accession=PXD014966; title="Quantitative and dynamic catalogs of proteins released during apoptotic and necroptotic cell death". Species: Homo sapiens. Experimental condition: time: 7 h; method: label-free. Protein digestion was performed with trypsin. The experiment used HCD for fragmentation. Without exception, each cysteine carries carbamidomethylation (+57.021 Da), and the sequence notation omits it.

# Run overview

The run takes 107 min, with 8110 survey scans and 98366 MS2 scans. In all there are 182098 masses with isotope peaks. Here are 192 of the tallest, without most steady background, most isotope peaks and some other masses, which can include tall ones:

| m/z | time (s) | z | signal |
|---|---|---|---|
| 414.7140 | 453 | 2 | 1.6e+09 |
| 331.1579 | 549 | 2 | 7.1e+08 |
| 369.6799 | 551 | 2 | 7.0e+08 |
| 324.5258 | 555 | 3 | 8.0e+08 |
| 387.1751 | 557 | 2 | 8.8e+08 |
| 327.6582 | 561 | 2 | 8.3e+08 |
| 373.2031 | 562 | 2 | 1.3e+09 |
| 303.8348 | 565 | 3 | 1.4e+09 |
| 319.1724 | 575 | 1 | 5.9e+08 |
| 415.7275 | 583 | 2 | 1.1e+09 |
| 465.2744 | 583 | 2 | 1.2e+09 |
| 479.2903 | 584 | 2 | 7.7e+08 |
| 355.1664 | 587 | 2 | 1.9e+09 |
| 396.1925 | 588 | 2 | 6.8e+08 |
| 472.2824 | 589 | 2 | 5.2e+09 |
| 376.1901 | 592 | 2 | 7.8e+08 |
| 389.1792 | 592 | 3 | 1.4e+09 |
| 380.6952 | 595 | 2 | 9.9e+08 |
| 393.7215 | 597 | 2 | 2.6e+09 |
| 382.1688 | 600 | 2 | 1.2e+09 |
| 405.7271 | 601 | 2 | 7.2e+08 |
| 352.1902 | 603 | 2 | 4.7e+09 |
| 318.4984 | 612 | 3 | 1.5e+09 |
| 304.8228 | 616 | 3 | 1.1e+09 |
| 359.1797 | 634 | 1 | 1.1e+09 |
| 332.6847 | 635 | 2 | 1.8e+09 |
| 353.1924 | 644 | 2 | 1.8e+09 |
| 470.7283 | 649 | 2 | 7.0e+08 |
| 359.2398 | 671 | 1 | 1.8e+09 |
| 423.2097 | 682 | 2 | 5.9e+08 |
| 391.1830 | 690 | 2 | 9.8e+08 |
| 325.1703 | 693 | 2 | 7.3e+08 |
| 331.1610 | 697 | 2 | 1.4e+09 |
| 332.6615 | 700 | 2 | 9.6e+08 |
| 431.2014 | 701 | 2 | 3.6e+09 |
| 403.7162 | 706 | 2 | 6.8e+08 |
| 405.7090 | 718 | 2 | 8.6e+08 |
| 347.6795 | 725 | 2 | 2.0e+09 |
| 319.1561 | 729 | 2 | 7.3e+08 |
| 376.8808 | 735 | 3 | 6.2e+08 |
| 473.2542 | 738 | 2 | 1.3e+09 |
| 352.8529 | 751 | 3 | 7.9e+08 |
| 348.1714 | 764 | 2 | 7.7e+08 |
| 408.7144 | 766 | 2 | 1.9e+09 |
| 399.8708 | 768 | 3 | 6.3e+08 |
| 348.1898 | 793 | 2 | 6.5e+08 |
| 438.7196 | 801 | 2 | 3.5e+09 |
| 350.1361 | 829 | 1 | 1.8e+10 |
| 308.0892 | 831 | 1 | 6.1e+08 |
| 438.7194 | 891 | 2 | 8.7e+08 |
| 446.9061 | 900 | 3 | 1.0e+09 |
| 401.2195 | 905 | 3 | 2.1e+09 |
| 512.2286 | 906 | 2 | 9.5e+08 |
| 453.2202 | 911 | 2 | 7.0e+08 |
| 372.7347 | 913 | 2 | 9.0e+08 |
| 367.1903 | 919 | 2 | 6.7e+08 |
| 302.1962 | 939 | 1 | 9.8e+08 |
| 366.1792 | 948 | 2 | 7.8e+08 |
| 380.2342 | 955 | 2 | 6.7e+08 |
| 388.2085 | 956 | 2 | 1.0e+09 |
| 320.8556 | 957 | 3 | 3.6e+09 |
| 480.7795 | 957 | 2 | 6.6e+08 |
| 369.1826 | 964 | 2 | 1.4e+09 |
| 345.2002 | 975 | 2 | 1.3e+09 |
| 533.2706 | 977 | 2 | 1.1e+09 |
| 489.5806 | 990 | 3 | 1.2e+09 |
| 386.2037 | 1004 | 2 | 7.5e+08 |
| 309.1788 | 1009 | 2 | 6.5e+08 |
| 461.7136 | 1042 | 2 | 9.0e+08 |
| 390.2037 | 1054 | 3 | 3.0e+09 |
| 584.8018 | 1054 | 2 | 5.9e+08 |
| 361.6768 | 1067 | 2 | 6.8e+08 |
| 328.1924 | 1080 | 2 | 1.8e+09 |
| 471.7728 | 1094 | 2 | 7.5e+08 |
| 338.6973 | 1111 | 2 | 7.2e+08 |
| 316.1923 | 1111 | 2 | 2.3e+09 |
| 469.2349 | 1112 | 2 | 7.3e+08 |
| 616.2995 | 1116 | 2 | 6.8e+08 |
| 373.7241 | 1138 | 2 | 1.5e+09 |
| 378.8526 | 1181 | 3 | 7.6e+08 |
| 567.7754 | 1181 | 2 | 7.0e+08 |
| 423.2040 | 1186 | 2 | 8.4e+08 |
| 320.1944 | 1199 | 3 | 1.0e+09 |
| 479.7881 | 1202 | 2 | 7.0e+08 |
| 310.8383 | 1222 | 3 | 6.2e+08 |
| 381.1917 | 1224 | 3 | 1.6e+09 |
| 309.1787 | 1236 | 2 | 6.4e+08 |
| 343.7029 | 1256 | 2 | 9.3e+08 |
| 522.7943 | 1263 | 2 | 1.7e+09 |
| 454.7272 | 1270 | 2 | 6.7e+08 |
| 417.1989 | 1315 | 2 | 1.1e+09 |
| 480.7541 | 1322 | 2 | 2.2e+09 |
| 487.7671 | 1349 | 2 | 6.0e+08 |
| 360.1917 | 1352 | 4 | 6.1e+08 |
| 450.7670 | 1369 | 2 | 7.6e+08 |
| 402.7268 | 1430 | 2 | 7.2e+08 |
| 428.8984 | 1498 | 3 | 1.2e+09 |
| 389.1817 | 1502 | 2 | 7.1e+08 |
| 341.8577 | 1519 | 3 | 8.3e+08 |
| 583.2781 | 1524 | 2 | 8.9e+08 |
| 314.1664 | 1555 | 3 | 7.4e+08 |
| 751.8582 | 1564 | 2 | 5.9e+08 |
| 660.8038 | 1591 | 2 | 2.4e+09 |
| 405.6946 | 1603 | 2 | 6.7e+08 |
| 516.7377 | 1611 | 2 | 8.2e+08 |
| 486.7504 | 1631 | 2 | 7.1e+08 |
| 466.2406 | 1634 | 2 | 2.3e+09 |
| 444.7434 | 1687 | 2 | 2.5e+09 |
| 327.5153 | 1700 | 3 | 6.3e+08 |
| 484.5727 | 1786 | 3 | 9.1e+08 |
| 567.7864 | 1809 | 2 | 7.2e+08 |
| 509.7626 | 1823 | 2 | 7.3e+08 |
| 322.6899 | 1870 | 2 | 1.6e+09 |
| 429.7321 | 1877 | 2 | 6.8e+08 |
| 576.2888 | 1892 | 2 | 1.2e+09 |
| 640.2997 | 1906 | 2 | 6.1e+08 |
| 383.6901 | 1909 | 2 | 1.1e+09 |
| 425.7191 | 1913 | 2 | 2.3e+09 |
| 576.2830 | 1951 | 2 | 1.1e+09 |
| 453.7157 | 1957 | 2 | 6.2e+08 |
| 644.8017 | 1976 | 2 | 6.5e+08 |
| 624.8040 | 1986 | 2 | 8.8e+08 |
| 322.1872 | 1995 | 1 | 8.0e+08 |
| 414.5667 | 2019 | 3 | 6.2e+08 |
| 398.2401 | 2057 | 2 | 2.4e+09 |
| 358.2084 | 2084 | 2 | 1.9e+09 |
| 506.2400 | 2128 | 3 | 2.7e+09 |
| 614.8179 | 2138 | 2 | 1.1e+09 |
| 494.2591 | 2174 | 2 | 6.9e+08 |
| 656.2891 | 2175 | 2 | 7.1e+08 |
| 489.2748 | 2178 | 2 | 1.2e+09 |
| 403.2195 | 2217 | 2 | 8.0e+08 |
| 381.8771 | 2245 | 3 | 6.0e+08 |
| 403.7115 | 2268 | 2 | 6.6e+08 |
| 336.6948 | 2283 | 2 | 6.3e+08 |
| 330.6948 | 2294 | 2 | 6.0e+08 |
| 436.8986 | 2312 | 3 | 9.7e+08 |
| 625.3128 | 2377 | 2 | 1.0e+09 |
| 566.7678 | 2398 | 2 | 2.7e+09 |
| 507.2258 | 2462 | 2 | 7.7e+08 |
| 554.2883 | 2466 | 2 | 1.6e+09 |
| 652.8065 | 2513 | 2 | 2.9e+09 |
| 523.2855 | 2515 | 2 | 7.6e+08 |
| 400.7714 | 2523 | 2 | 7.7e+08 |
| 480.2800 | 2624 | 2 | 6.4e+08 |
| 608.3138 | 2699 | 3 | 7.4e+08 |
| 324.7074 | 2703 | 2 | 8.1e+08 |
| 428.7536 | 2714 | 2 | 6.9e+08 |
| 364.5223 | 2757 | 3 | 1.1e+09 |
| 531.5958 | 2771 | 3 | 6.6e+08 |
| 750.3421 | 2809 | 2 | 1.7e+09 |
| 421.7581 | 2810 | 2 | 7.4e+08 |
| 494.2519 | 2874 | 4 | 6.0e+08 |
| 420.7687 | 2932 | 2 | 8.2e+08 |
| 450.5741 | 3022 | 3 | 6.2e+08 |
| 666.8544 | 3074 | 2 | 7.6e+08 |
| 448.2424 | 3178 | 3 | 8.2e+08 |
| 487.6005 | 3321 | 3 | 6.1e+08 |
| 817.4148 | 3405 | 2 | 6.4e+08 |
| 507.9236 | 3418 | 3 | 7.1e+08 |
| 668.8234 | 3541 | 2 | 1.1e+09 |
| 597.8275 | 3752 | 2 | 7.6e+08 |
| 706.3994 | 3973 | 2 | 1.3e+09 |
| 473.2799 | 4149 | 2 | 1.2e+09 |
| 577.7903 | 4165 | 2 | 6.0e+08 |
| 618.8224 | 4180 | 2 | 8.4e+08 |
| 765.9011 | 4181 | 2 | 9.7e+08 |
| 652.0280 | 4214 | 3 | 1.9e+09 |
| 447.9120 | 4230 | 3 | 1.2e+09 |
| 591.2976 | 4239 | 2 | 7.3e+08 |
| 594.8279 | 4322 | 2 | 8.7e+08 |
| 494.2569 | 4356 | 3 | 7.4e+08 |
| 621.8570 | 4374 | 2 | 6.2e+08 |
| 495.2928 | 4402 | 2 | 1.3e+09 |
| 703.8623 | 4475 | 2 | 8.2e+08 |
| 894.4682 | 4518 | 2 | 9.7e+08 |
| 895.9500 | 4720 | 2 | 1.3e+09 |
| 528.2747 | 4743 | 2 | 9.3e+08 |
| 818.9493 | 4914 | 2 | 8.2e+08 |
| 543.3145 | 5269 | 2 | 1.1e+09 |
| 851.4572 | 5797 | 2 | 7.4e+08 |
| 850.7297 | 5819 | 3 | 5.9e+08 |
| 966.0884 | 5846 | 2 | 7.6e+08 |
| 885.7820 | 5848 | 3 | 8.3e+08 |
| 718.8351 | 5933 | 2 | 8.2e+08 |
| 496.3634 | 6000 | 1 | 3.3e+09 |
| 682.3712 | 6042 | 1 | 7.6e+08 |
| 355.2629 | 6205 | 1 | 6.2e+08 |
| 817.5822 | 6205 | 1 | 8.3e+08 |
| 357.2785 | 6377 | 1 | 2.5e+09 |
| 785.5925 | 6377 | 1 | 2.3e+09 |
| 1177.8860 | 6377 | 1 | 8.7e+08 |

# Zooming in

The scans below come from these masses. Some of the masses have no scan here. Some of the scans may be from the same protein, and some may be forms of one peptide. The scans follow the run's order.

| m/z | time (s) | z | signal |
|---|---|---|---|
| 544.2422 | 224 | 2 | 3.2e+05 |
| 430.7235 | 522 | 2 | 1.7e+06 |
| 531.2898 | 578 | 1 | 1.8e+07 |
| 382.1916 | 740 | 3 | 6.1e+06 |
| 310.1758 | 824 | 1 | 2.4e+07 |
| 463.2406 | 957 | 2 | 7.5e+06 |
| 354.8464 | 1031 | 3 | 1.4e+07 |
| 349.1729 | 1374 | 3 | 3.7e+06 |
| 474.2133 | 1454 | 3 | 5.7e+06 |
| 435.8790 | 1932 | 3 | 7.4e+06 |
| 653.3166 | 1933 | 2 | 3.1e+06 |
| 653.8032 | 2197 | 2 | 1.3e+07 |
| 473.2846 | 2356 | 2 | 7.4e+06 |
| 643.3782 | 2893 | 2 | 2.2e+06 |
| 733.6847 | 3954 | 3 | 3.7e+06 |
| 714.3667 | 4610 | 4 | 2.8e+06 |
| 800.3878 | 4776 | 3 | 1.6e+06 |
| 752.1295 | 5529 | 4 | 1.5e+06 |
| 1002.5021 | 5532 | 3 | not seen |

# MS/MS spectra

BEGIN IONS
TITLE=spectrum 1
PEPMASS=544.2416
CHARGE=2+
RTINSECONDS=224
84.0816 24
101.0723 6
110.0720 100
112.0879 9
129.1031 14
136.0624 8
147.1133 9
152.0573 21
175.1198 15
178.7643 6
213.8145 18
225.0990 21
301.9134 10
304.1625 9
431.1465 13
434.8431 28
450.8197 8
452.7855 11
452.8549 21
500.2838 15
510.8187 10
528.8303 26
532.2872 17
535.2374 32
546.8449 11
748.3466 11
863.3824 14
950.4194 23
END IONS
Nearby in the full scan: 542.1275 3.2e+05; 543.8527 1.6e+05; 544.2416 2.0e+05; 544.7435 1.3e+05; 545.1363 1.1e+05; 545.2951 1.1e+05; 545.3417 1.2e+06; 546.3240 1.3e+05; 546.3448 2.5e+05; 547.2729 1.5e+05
Suggested sequence: HSDTDQQTR
Match confidence: firm, 99%
Source protein: AP-1 complex-associated regulatory protein (AP1AR, Q63HQ0)
Peak annotations: immonium Q = 101.07, immonium H = 110.07, immonium R-NH3 = 112.09, y1 = 175.12, b2 = 225.10, y4 = 532.29, p-H2O 2+ = 535.24, y6 = 748.35, y7 = 863.38, y8 = 950.42

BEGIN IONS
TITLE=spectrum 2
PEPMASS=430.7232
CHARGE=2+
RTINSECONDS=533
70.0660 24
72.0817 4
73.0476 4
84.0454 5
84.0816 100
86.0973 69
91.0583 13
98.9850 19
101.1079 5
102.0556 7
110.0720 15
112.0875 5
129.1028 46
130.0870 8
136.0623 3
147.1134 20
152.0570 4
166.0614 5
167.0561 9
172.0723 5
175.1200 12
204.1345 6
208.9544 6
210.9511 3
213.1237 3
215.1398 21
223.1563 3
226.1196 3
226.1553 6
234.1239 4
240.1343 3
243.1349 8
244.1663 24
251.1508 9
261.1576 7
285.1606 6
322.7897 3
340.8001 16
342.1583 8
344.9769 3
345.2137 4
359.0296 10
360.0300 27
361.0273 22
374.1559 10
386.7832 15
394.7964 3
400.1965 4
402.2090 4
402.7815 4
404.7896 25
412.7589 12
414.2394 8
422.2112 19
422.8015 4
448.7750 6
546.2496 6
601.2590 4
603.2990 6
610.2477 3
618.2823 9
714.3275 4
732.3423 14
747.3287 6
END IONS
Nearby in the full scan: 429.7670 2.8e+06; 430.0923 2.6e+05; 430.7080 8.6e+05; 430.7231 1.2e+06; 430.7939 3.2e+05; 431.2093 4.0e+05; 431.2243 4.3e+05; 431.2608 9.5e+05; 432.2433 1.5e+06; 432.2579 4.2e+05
Suggested sequence: KEEETPK
Match confidence: firm, 99%
Source protein: Remodeling and spacing factor 1 (RSF1, Q96T23)
Peak annotations: immonium P = 70.07, immonium E-H2O = 84.05, immonium K-NH3 = 84.08, a1 = 101.11, immonium E = 102.06, y1-H2O = 129.10, y1-NH3 = 130.09, y1 = 147.11, y2-H2O = 226.16, b2-H2O = 240.13, y2 = 244.17, y3 = 345.21, p-NH3 2+ = 422.21, y5 = 603.30, b6 = 714.33, y6 = 732.34

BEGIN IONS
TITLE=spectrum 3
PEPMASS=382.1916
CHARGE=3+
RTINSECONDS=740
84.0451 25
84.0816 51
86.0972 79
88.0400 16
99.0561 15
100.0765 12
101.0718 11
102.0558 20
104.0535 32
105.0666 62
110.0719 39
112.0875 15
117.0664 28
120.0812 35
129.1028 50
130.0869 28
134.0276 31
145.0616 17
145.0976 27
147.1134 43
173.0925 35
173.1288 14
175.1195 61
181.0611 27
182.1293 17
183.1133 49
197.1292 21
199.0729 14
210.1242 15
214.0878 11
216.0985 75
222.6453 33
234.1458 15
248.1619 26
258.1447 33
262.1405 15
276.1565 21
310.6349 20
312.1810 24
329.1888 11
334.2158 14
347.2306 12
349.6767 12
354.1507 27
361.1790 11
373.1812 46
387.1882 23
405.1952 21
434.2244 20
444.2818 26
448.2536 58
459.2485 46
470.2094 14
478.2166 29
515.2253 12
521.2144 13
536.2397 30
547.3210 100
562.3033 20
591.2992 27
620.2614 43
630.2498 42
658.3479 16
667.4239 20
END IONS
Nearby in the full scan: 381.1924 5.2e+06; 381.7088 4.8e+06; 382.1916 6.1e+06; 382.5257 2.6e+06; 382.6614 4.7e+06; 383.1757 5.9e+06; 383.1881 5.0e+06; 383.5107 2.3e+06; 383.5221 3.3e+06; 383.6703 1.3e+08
Suggested sequence: GREDGDAPVTK
Match confidence: good, 90%
Source protein: DIS3-like exonuclease 2 (DIS3L2, Q8IYB7)
Peak annotations: immonium E-H2O = 84.05, immonium K-NH3 = 84.08, immonium D = 88.04, b2-NH3 2+ = 99.06, immonium E = 102.06, immonium R-NH3 = 112.09, y1-H2O = 129.10, y1-NH3 = 130.09, y1 = 147.11, y4 2+ = 222.65, y2 = 248.16, y3 = 347.23, y4 = 444.28, b5 = 515.23, b6 = 630.25

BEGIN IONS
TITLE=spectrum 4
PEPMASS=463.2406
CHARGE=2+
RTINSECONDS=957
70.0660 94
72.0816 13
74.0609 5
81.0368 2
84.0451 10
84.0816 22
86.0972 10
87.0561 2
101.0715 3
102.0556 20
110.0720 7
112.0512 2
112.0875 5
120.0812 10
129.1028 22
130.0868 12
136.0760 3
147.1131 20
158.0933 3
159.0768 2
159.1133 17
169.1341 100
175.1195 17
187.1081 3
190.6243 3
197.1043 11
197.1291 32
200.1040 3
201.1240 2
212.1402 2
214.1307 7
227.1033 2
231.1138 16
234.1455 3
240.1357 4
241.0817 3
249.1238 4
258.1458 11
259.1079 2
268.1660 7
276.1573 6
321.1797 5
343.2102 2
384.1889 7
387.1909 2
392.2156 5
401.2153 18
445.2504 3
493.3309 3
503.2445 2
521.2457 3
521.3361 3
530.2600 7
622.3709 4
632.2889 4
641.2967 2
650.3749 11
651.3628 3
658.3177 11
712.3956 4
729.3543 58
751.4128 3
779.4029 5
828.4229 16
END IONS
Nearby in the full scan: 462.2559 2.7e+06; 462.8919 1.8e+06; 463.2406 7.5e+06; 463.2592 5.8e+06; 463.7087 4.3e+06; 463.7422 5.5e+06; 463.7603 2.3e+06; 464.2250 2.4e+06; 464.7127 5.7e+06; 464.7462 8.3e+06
Suggested sequence: PVAQEPER
Match confidence: firm, 99%
Source protein: Remodeling and spacing factor 1 (RSF1, Q96T23)
Peak annotations: immonium P = 70.07, immonium V = 72.08, immonium E-H2O = 84.05, immonium Q = 101.07, immonium E = 102.06, immonium R-NH3 = 112.09, y1-NH3 = 158.09, a2 = 169.13, y1 = 175.12, b2 = 197.13, internal AQ = 200.10, internal EP = 227.10, b3 = 268.17, y3-NH3 = 384.19, y3 = 401.22, y4 = 530.26, y5-NH3 = 641.30, y5 = 658.32, y6 = 729.35, y7 = 828.42

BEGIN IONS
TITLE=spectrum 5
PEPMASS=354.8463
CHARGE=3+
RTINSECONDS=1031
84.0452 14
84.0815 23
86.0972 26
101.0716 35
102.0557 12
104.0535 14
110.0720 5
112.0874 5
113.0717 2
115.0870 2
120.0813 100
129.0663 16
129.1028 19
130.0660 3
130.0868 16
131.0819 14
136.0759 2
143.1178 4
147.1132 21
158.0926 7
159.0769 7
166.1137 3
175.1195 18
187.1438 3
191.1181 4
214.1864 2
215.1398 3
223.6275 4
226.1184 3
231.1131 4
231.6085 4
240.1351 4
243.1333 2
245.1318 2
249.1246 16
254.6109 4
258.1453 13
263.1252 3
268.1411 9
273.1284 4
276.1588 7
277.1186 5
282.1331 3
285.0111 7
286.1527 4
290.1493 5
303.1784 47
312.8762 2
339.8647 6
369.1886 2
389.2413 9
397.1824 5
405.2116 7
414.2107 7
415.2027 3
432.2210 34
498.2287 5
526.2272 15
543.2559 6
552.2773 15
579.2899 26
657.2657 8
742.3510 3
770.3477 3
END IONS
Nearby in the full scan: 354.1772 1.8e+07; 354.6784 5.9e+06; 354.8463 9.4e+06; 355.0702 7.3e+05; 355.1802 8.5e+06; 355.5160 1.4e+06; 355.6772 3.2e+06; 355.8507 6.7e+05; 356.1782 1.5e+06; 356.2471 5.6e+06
Suggested sequence: QREEMLEK
Match confidence: firm, 99%
Source protein: Leucine-rich repeat flightless-interacting protein 1 (LRRFIP1, Q32MZ4)
Peak annotations: immonium E-H2O = 84.05, immonium K-NH3 = 84.08, immonium L/I = 86.10, a1 = 101.07, immonium E = 102.06, immonium M = 104.05, immonium R-NH3 = 112.09, y1-H2O = 129.10, y2-NH3 2+ = 130.07, y1-NH3 = 130.09, y1 = 147.11, y2-H2O = 258.15, b4-H2O 2+ = 263.13, b2-NH3 = 268.14, y2 = 276.16, y3 = 389.24, b3-NH3 = 397.18, b3 = 414.21, b4-NH3 = 526.23, b4 = 543.26, b5-NH3 = 657.27, b6-NH3 = 770.35

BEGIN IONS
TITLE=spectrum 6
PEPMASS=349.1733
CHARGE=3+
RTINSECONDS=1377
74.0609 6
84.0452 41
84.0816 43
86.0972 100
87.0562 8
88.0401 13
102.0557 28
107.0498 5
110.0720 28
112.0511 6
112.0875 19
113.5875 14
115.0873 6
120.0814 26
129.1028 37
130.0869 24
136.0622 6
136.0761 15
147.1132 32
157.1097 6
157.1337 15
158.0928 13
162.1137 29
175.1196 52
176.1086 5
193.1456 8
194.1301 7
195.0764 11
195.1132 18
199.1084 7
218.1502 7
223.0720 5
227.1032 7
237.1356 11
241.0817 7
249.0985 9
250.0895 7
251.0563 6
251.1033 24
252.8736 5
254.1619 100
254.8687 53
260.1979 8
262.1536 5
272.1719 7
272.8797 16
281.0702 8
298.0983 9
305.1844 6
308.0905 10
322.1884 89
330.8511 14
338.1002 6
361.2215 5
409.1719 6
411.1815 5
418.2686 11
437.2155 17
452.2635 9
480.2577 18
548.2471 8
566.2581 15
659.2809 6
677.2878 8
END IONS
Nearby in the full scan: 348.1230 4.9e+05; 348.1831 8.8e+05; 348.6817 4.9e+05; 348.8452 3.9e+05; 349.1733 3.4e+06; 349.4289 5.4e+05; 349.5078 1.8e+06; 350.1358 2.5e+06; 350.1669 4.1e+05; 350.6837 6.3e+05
Suggested sequence: RPPEEDFR
Match confidence: firm, 99%
Source protein: RNA-binding protein 12B (RBM12B, Q8IXT5)
Peak annotations: immonium E-H2O = 84.05, immonium D = 88.04, immonium E = 102.06, immonium R-NH3 = 112.09, immonium F = 120.08, y1-H2O = 157.11, y1-NH3 = 158.09, y1 = 175.12, b3 2+ = 176.11, b2-NH3 = 237.14, b2 = 254.16, y2 = 322.19, y3 = 437.22, a4 = 452.26, b4 = 480.26, y4-H2O = 548.25, y4 = 566.26, y5-H2O = 677.29

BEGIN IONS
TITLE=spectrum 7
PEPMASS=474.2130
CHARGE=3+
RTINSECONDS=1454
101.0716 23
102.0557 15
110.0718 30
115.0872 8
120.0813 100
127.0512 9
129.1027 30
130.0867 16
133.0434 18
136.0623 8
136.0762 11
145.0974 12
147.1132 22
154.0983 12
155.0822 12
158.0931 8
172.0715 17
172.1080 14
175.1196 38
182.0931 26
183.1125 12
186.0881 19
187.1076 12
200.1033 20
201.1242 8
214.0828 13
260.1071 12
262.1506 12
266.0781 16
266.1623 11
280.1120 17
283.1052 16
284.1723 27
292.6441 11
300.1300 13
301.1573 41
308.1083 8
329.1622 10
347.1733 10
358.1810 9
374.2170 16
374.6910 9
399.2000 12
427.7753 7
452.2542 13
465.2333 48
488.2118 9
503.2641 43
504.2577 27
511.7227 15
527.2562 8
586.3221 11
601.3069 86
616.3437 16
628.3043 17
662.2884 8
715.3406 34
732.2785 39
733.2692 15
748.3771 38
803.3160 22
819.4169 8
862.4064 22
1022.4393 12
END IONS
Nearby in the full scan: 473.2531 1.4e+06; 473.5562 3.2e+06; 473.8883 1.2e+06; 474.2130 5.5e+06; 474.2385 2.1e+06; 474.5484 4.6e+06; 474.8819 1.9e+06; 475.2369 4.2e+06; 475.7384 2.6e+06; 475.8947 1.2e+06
Suggested sequence: NGQVCFSTQDHK
Match confidence: firm, 99%
Source protein: Protein phosphatase 1B (PPM1B, O75688)
Peak annotations: immonium Q = 101.07, immonium H = 110.07, immonium F = 120.08, y1-H2O = 129.10, y1-NH3 = 130.09, immonium C(cam) = 133.04, y1 = 147.11, b2 = 172.07, y3 2+ = 200.10, y2-H2O = 266.16, b3-NH3 = 283.11, y2 = 284.17, b3 = 300.13, b4 = 399.20, y8 2+ = 511.72, y4 = 527.26, y5 = 628.30, y6 = 715.34, y7 = 862.41, b9 = 1022.44

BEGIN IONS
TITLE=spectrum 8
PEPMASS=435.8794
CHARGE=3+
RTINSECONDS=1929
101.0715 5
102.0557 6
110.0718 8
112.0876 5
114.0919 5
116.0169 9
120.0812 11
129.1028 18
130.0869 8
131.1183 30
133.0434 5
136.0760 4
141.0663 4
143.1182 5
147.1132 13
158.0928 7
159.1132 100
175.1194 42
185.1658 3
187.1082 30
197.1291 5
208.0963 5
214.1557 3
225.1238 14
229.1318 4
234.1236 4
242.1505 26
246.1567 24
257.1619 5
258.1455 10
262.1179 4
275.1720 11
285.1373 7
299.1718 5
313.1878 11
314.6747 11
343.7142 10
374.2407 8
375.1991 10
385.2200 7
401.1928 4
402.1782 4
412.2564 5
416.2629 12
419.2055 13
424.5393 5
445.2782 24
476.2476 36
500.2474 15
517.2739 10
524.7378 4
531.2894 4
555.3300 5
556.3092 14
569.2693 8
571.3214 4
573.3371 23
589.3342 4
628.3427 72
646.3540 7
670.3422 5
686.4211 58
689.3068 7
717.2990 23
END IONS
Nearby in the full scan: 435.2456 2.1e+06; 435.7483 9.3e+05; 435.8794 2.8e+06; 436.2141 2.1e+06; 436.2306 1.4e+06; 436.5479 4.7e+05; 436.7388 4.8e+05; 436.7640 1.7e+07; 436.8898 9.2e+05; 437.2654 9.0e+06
Suggested sequence: RLDDCGLTEAR
Match confidence: firm, 99%
Source protein: Ribonuclease inhibitor (RNH1, P13489)
Peak annotations: immonium E = 102.06, immonium R-NH3 = 112.09, immonium C(cam) = 133.04, y1-NH3 = 158.09, y1 = 175.12, y2-NH3 = 229.13, y2 = 246.16, y6-H2O 2+ = 314.67, y3 = 375.20, b3 = 385.22, y4 = 476.25, b4 = 500.25, y5-H2O = 571.32, y5 = 589.33, y6-H2O = 628.34, y6 = 646.35, a6 = 689.31, b6 = 717.30

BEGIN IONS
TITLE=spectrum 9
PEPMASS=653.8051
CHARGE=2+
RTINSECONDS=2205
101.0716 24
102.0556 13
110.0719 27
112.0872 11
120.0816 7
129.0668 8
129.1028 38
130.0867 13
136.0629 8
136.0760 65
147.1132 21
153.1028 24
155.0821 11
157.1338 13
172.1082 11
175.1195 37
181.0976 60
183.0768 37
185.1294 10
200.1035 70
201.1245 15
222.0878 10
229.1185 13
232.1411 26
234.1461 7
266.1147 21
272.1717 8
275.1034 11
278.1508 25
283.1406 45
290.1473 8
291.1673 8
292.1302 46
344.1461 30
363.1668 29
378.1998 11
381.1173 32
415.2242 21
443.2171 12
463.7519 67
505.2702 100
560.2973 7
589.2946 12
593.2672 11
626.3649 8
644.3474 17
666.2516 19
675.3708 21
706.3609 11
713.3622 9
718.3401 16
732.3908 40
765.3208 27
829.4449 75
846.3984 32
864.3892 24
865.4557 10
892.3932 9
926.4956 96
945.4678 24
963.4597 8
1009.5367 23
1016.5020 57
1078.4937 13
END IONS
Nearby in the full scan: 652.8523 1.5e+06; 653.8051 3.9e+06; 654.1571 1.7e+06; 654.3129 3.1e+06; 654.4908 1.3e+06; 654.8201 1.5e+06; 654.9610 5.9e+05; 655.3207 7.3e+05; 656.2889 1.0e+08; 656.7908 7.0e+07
Suggested sequence: VEDVVVSDECR
Match confidence: good, 90%
Source protein: Glucosamine 6-phosphate N-acetyltransferase (GNPNAT1, Q96EK6)
Peak annotations: immonium E = 102.06, immonium R-NH3 = 112.09, y1 = 175.12, a2 = 201.12, b2 = 229.12, b3 = 344.15, b4 = 443.22, y5 = 666.25, y6 = 765.32, y7 = 864.39, y8 = 963.46, y9 = 1078.49

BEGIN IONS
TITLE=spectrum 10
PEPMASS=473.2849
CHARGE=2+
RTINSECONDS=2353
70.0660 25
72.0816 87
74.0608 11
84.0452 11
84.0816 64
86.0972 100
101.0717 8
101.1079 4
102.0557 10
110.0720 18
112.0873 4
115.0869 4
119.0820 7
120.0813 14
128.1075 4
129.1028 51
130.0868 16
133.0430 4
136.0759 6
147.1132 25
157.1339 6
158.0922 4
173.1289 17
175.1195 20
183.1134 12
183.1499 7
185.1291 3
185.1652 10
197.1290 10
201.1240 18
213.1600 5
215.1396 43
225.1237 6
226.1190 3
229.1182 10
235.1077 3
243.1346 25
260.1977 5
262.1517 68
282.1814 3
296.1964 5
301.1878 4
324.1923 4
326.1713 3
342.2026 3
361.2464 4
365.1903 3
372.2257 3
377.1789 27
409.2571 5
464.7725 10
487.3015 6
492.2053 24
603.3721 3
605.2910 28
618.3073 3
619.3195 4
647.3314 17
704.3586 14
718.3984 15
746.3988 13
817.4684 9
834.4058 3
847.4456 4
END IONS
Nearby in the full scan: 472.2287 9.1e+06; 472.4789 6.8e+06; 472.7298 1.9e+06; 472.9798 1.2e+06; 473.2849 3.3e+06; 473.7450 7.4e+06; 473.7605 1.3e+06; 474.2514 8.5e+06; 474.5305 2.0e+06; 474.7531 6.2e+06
Suggested sequence: KVDLETLK
Match confidence: firm, 99%
Source protein: Remodeling and spacing factor 1 (RSF1, Q96T23)
Peak annotations: immonium V = 72.08, immonium T = 74.06, immonium E-H2O = 84.05, immonium K-NH3 = 84.08, immonium L/I = 86.10, a1 = 101.11, immonium E = 102.06, y1-H2O = 129.10, y1-NH3 = 130.09, y1 = 147.11, y2 = 260.20, b3-NH3 = 326.17, y3 = 361.25, p-NH3 2+ = 464.77, y5 = 603.37, y6 = 718.40, y7 = 817.47

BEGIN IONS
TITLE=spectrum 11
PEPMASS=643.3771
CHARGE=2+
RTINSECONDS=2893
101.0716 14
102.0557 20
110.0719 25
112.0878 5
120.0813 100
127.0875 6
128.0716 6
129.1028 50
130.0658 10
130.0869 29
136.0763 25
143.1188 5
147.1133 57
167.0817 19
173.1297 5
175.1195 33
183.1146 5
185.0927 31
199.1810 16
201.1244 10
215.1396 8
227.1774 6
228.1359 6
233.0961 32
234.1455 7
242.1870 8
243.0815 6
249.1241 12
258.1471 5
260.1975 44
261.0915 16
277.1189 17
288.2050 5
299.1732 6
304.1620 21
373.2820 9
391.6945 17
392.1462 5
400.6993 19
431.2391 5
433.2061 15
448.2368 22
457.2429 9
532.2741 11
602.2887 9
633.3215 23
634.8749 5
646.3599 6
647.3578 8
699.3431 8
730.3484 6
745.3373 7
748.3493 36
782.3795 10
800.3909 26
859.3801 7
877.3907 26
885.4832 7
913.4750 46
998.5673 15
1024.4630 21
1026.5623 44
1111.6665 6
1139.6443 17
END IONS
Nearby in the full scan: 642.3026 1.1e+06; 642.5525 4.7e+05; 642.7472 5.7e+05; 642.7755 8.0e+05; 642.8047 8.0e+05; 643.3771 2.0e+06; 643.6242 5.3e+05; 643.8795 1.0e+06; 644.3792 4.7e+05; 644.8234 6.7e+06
Suggested sequence: VRDEAQTLILK
Match confidence: firm, 99%
Source protein: Isoform 3 of CLIP-associating protein 2 (CLASP2, O75122-3)
Peak annotations: immonium Q = 101.07, immonium E = 102.06, immonium R-NH3 = 112.09, y1-H2O = 129.10, y1-NH3 = 130.09, y1 = 147.11, y2-H2O = 242.19, y2 = 260.20, y3 = 373.28, b7-H2O 2+ = 391.69, b7 2+ = 400.70, b8-H2O 2+ = 448.24, b8 2+ = 457.24, b6 = 699.34, b7-H2O = 782.38, b7 = 800.39, a8 = 885.48, b8 = 913.48, a9 = 998.57, b9 = 1026.56, b10 = 1139.64
Probable second peptide in the scan: EMFEDTVEER, charge 2, m/z 642.77; its peaks: y1 = 175.12, b2 = 261.09, y2 = 304.16, y3 = 433.21, y4 = 532.27, y5 = 633.32, y6 = 748.35, y7 = 877.39, y8 = 1024.46

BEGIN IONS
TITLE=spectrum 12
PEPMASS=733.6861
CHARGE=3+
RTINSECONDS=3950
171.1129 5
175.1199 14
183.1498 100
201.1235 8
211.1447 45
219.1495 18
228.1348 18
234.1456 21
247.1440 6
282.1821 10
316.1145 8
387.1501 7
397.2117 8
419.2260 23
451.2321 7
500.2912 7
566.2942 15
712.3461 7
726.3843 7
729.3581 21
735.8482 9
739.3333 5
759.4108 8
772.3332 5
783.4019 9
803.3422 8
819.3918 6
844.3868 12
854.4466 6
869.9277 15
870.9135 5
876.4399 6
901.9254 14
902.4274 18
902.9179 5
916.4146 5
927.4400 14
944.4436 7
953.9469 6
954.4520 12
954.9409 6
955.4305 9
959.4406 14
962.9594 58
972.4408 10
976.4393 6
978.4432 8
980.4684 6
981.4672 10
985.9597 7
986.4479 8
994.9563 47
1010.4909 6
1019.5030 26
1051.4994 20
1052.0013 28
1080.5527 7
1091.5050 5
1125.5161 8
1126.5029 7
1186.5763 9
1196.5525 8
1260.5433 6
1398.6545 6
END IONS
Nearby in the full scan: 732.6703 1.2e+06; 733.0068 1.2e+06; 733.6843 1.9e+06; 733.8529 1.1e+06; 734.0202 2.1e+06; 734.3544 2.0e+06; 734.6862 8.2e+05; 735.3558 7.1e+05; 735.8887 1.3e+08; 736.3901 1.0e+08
Suggested sequence: PLADTM[Oxidation]RPDTLQDYFGQSK
Match confidence: firm, 99%
Source protein: ATPase WRNIP1 (WRNIP1, Q96S55)
Peak annotations: a2 = 183.15, b2 = 211.14, y2 = 234.15, b3 = 282.18, b4 = 397.21, y4 = 419.23, y5 = 566.29, y6 = 729.36, b13 2+ = 735.85, y7 = 844.39, y15-CH4SO 2+ = 869.93, y15 2+ = 901.93, y15 2+ isotope = 902.43, y16-CH4SO 2+ = 927.44, y16 2+ = 959.44, y17-CH4SO 2+ = 962.96, y8 = 972.44, y17-H2O 2+ = 985.96, y17-NH3 2+ = 986.45, y17 2+ = 994.96, y18-CH4SO 2+ = 1019.50, y18 2+ = 1051.50, y18 2+ isotope = 1052.00, y10 = 1186.58, y12 = 1398.65

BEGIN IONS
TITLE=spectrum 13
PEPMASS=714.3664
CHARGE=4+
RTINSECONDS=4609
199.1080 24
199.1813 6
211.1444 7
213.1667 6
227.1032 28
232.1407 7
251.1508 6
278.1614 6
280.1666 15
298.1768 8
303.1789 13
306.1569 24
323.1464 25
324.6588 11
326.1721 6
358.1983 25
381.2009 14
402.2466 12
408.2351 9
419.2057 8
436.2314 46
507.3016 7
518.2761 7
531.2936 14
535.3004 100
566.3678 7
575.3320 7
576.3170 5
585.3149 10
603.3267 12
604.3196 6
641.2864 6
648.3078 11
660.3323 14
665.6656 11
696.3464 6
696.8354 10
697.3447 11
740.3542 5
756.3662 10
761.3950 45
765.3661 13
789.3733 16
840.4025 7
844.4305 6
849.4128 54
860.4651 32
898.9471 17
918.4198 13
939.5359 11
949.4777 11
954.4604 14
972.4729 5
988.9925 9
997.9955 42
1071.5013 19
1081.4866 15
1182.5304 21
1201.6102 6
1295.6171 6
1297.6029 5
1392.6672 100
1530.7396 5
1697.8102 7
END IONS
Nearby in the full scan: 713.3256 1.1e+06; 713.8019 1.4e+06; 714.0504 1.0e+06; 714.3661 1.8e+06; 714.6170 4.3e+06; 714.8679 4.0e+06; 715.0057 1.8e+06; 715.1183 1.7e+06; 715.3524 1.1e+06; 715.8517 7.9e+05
Suggested sequence: ANHLVPEVPTVPAHPLTYEEEEVAGR
Match confidence: firm, 99%
Source protein: Zinc finger and BTB domain-containing protein 7B (ZBTB7B, O15156)
Peak annotations: internal PT = 199.11, internal PL = 211.14, internal PE = 227.10, y2 = 232.14, internal HL = 251.15, internal VPT-H2O = 280.17, internal VPT = 298.18, y3 = 303.18, internal PAH = 306.16, b3 = 323.15, internal VPE = 326.17, b7 2+ = 381.20, y4 = 402.25, a4 = 408.24, b4-NH3 = 419.21, b4 = 436.23, a5 = 507.30, b5-NH3 = 518.28, y5 = 531.29, b5 = 535.30, internal PTVPAH = 603.33, y11 2+ = 648.31, y6 = 660.33, y18 3+ = 665.67, y12 2+ = 696.84, y13-H2O 2+ = 756.37, b7 = 761.40, y13 2+ = 765.37, y7 = 789.37, y15-H2O 2+ = 840.40, y15 2+ = 849.41, b8 = 860.47, y16 2+ = 898.95, y8 = 918.42, y17 2+ = 949.48, y18-H2O 2+ = 988.99, y18 2+ = 998.00, y9 = 1081.49, y10 = 1182.53, y22-NH3 2+ = 1201.61, y11 = 1295.62, y12 = 1392.67, y15 = 1697.81

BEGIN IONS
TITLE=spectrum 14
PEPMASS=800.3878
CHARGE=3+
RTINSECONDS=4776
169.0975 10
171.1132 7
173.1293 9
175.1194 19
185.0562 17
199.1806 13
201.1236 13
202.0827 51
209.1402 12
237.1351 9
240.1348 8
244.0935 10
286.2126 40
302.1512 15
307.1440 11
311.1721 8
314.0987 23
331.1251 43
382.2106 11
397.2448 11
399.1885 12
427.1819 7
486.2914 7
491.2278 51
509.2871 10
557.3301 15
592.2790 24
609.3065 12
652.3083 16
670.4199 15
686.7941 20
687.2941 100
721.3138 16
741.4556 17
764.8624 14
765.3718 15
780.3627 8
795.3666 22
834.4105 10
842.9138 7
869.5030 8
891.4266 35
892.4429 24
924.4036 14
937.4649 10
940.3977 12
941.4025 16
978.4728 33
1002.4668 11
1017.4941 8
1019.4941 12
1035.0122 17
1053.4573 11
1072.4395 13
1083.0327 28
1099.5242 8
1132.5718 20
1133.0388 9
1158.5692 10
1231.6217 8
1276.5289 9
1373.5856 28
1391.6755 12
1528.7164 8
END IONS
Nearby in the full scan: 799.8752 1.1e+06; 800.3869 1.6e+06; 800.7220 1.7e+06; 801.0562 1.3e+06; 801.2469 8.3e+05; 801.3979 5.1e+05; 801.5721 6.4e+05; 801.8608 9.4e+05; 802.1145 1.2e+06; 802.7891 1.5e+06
Suggested sequence: SNELGDVGVHCVLQGLQ[Deamidated]TPSCK
Match confidence: good, 90%
Source protein: Ribonuclease inhibitor (RNH1, P13489)
Peak annotations: internal LG = 171.11, b2-NH3 = 185.06, b2 = 202.08, internal VH-CO = 209.14, internal VH = 237.14, internal NE = 244.09, y2 = 307.14, b3-NH3 = 314.10, b3 = 331.13, b4-NH3 = 427.18, y4 = 491.23, y5 = 592.28, y6 = 721.31, y13 2+ = 764.86, y7 = 834.41, y15 2+ = 842.91, y8 = 891.43, y16 2+ = 892.44, y18 2+ = 978.47, y9-NH3 = 1002.47, y9 = 1019.49, y19 2+ = 1035.01, y20 2+ = 1099.52, y10 = 1132.57, y11 = 1231.62, y12 = 1391.68, y13 = 1528.72

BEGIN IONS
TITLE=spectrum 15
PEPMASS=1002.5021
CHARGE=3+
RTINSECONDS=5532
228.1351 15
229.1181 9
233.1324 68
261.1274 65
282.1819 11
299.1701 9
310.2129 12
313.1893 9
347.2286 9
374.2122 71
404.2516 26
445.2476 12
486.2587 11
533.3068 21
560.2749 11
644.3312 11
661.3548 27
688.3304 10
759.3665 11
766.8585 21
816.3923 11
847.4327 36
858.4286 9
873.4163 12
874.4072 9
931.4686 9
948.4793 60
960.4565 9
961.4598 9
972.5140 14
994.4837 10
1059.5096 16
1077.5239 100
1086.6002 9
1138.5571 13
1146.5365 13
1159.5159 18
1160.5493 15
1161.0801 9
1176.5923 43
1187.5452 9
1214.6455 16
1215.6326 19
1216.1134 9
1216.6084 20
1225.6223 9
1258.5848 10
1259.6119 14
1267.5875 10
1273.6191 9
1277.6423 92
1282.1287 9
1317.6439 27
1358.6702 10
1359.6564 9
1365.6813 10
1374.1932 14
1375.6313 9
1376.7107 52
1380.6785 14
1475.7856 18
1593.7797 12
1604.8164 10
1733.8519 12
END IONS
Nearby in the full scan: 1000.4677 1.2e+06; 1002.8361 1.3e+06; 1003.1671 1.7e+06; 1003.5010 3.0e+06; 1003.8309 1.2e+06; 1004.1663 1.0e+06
Suggested sequence: KLEEVEGEISSYQDAIEIELENSRPK
Match confidence: tentative, 60%
Source protein: Transcription factor IIIB 90 kDa subunit (BRF1, Q92994), if the peptide is right
Peak annotations: y8 = 972.51, b20 2+ = 1138.56, y10 = 1214.65

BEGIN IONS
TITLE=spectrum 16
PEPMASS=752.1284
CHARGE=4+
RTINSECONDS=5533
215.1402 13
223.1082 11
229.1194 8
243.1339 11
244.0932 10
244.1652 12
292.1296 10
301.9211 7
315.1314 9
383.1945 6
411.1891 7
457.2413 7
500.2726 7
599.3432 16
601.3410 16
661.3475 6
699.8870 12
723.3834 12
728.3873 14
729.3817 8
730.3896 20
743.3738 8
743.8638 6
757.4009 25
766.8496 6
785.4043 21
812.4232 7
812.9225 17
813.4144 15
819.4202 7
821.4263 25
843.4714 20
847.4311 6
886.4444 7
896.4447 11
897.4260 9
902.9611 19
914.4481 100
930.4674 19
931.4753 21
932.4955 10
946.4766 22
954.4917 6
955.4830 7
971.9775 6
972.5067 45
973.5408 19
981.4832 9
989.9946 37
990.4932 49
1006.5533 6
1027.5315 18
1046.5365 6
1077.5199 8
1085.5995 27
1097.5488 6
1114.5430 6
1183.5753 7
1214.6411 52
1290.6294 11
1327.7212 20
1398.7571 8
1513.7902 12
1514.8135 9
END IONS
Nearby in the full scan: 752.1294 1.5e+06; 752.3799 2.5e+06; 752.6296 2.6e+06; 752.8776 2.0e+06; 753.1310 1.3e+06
Suggested sequence: KLEEVEGEISSYQDAIEIELENSRPK
Match confidence: firm, 99%
Source protein: Transcription factor IIIB 90 kDa subunit (BRF1, Q92994)
Peak annotations: internal LE-CO = 215.14, internal EV = 229.12, internal LE = 243.13, internal QD = 244.09, y2 = 244.17, internal YQ = 292.13, internal QDA = 315.13, b4 = 500.27, b5 = 599.34, y5 = 601.34, y12 2+ = 699.89, b6 = 728.39, y6 = 730.39, y13 2+ = 757.40, b7 = 785.40, y14-H2O 2+ = 812.42, y14-NH3 2+ = 812.92, y14 2+ = 821.43, y7 = 843.47, b16 2+ = 896.44, b8-NH3 = 897.43, y15 2+ = 902.96, b8 = 914.45, y16 2+ = 946.48, y8-H2O = 954.49, y8-NH3 = 955.48, y8 = 972.51, y17-NH3 2+ = 981.48, y17 2+ = 989.99, y17 2+ isotope = 990.49, b9 = 1027.53, y18 2+ = 1046.54, y9 = 1085.60, b10-NH3 = 1097.55, b11-H2O = 1183.58, y10 = 1214.64, y11 = 1327.72, y12 = 1398.76, y13 = 1513.79

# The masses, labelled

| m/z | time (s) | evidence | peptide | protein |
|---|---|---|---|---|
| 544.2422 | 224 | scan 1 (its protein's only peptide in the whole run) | HSDTDQQTR | AP1AR (rests on one peptide) |
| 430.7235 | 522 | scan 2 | KEEETPK | RSF1 |
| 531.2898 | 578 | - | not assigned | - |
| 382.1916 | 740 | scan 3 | GREDGDAPVTK | DIS3L2 |
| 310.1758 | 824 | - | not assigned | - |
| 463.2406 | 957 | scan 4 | PVAQEPER | RSF1 |
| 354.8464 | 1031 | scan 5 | QREEMLEK | LRRFIP1 |
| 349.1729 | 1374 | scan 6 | RPPEEDFR | RBM12B |
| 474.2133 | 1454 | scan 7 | NGQVCFSTQDHK | PPM1B |
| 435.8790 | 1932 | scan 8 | RLDDCGLTEAR | RNH1 |
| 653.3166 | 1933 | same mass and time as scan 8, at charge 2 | RLDDCGLTEAR | RNH1 |
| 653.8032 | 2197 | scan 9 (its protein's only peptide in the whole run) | VEDVVVSDECR | GNPNAT1 (rests on one peptide) |
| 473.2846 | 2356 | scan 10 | KVDLETLK | RSF1 |
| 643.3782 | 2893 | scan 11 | VRDEAQTLILK | CLASP2 |
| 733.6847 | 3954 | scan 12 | PLADTM[Oxidation]RPDTLQDYFGQSK | WRNIP1 |
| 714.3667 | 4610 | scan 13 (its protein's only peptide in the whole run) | ANHLVPEVPTVPAHPLTYEEEEVAGR | ZBTB7B (rests on one peptide) |
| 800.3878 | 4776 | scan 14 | SNELGDVGVHCVLQGLQ[Deamidated]TPSCK | RNH1 |
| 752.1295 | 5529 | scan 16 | KLEEVEGEISSYQDAIEIELENSRPK | BRF1 |
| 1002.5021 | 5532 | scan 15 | KLEEVEGEISSYQDAIEIELENSRPK (uncertain) | BRF1, if the peptide is right |

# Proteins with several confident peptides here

- Scans 2, 4 and 10: 3 peptides of Remodeling and spacing factor 1 (RSF1, Q96T23). These scans cover residues 237-243, 343-350 and 663-670 of its 1441 residues.
- Scans 8 and 14: 2 peptides of Ribonuclease inhibitor (RNH1, P13489). These scans cover residues 34-44 and 65-86 of its 461 residues.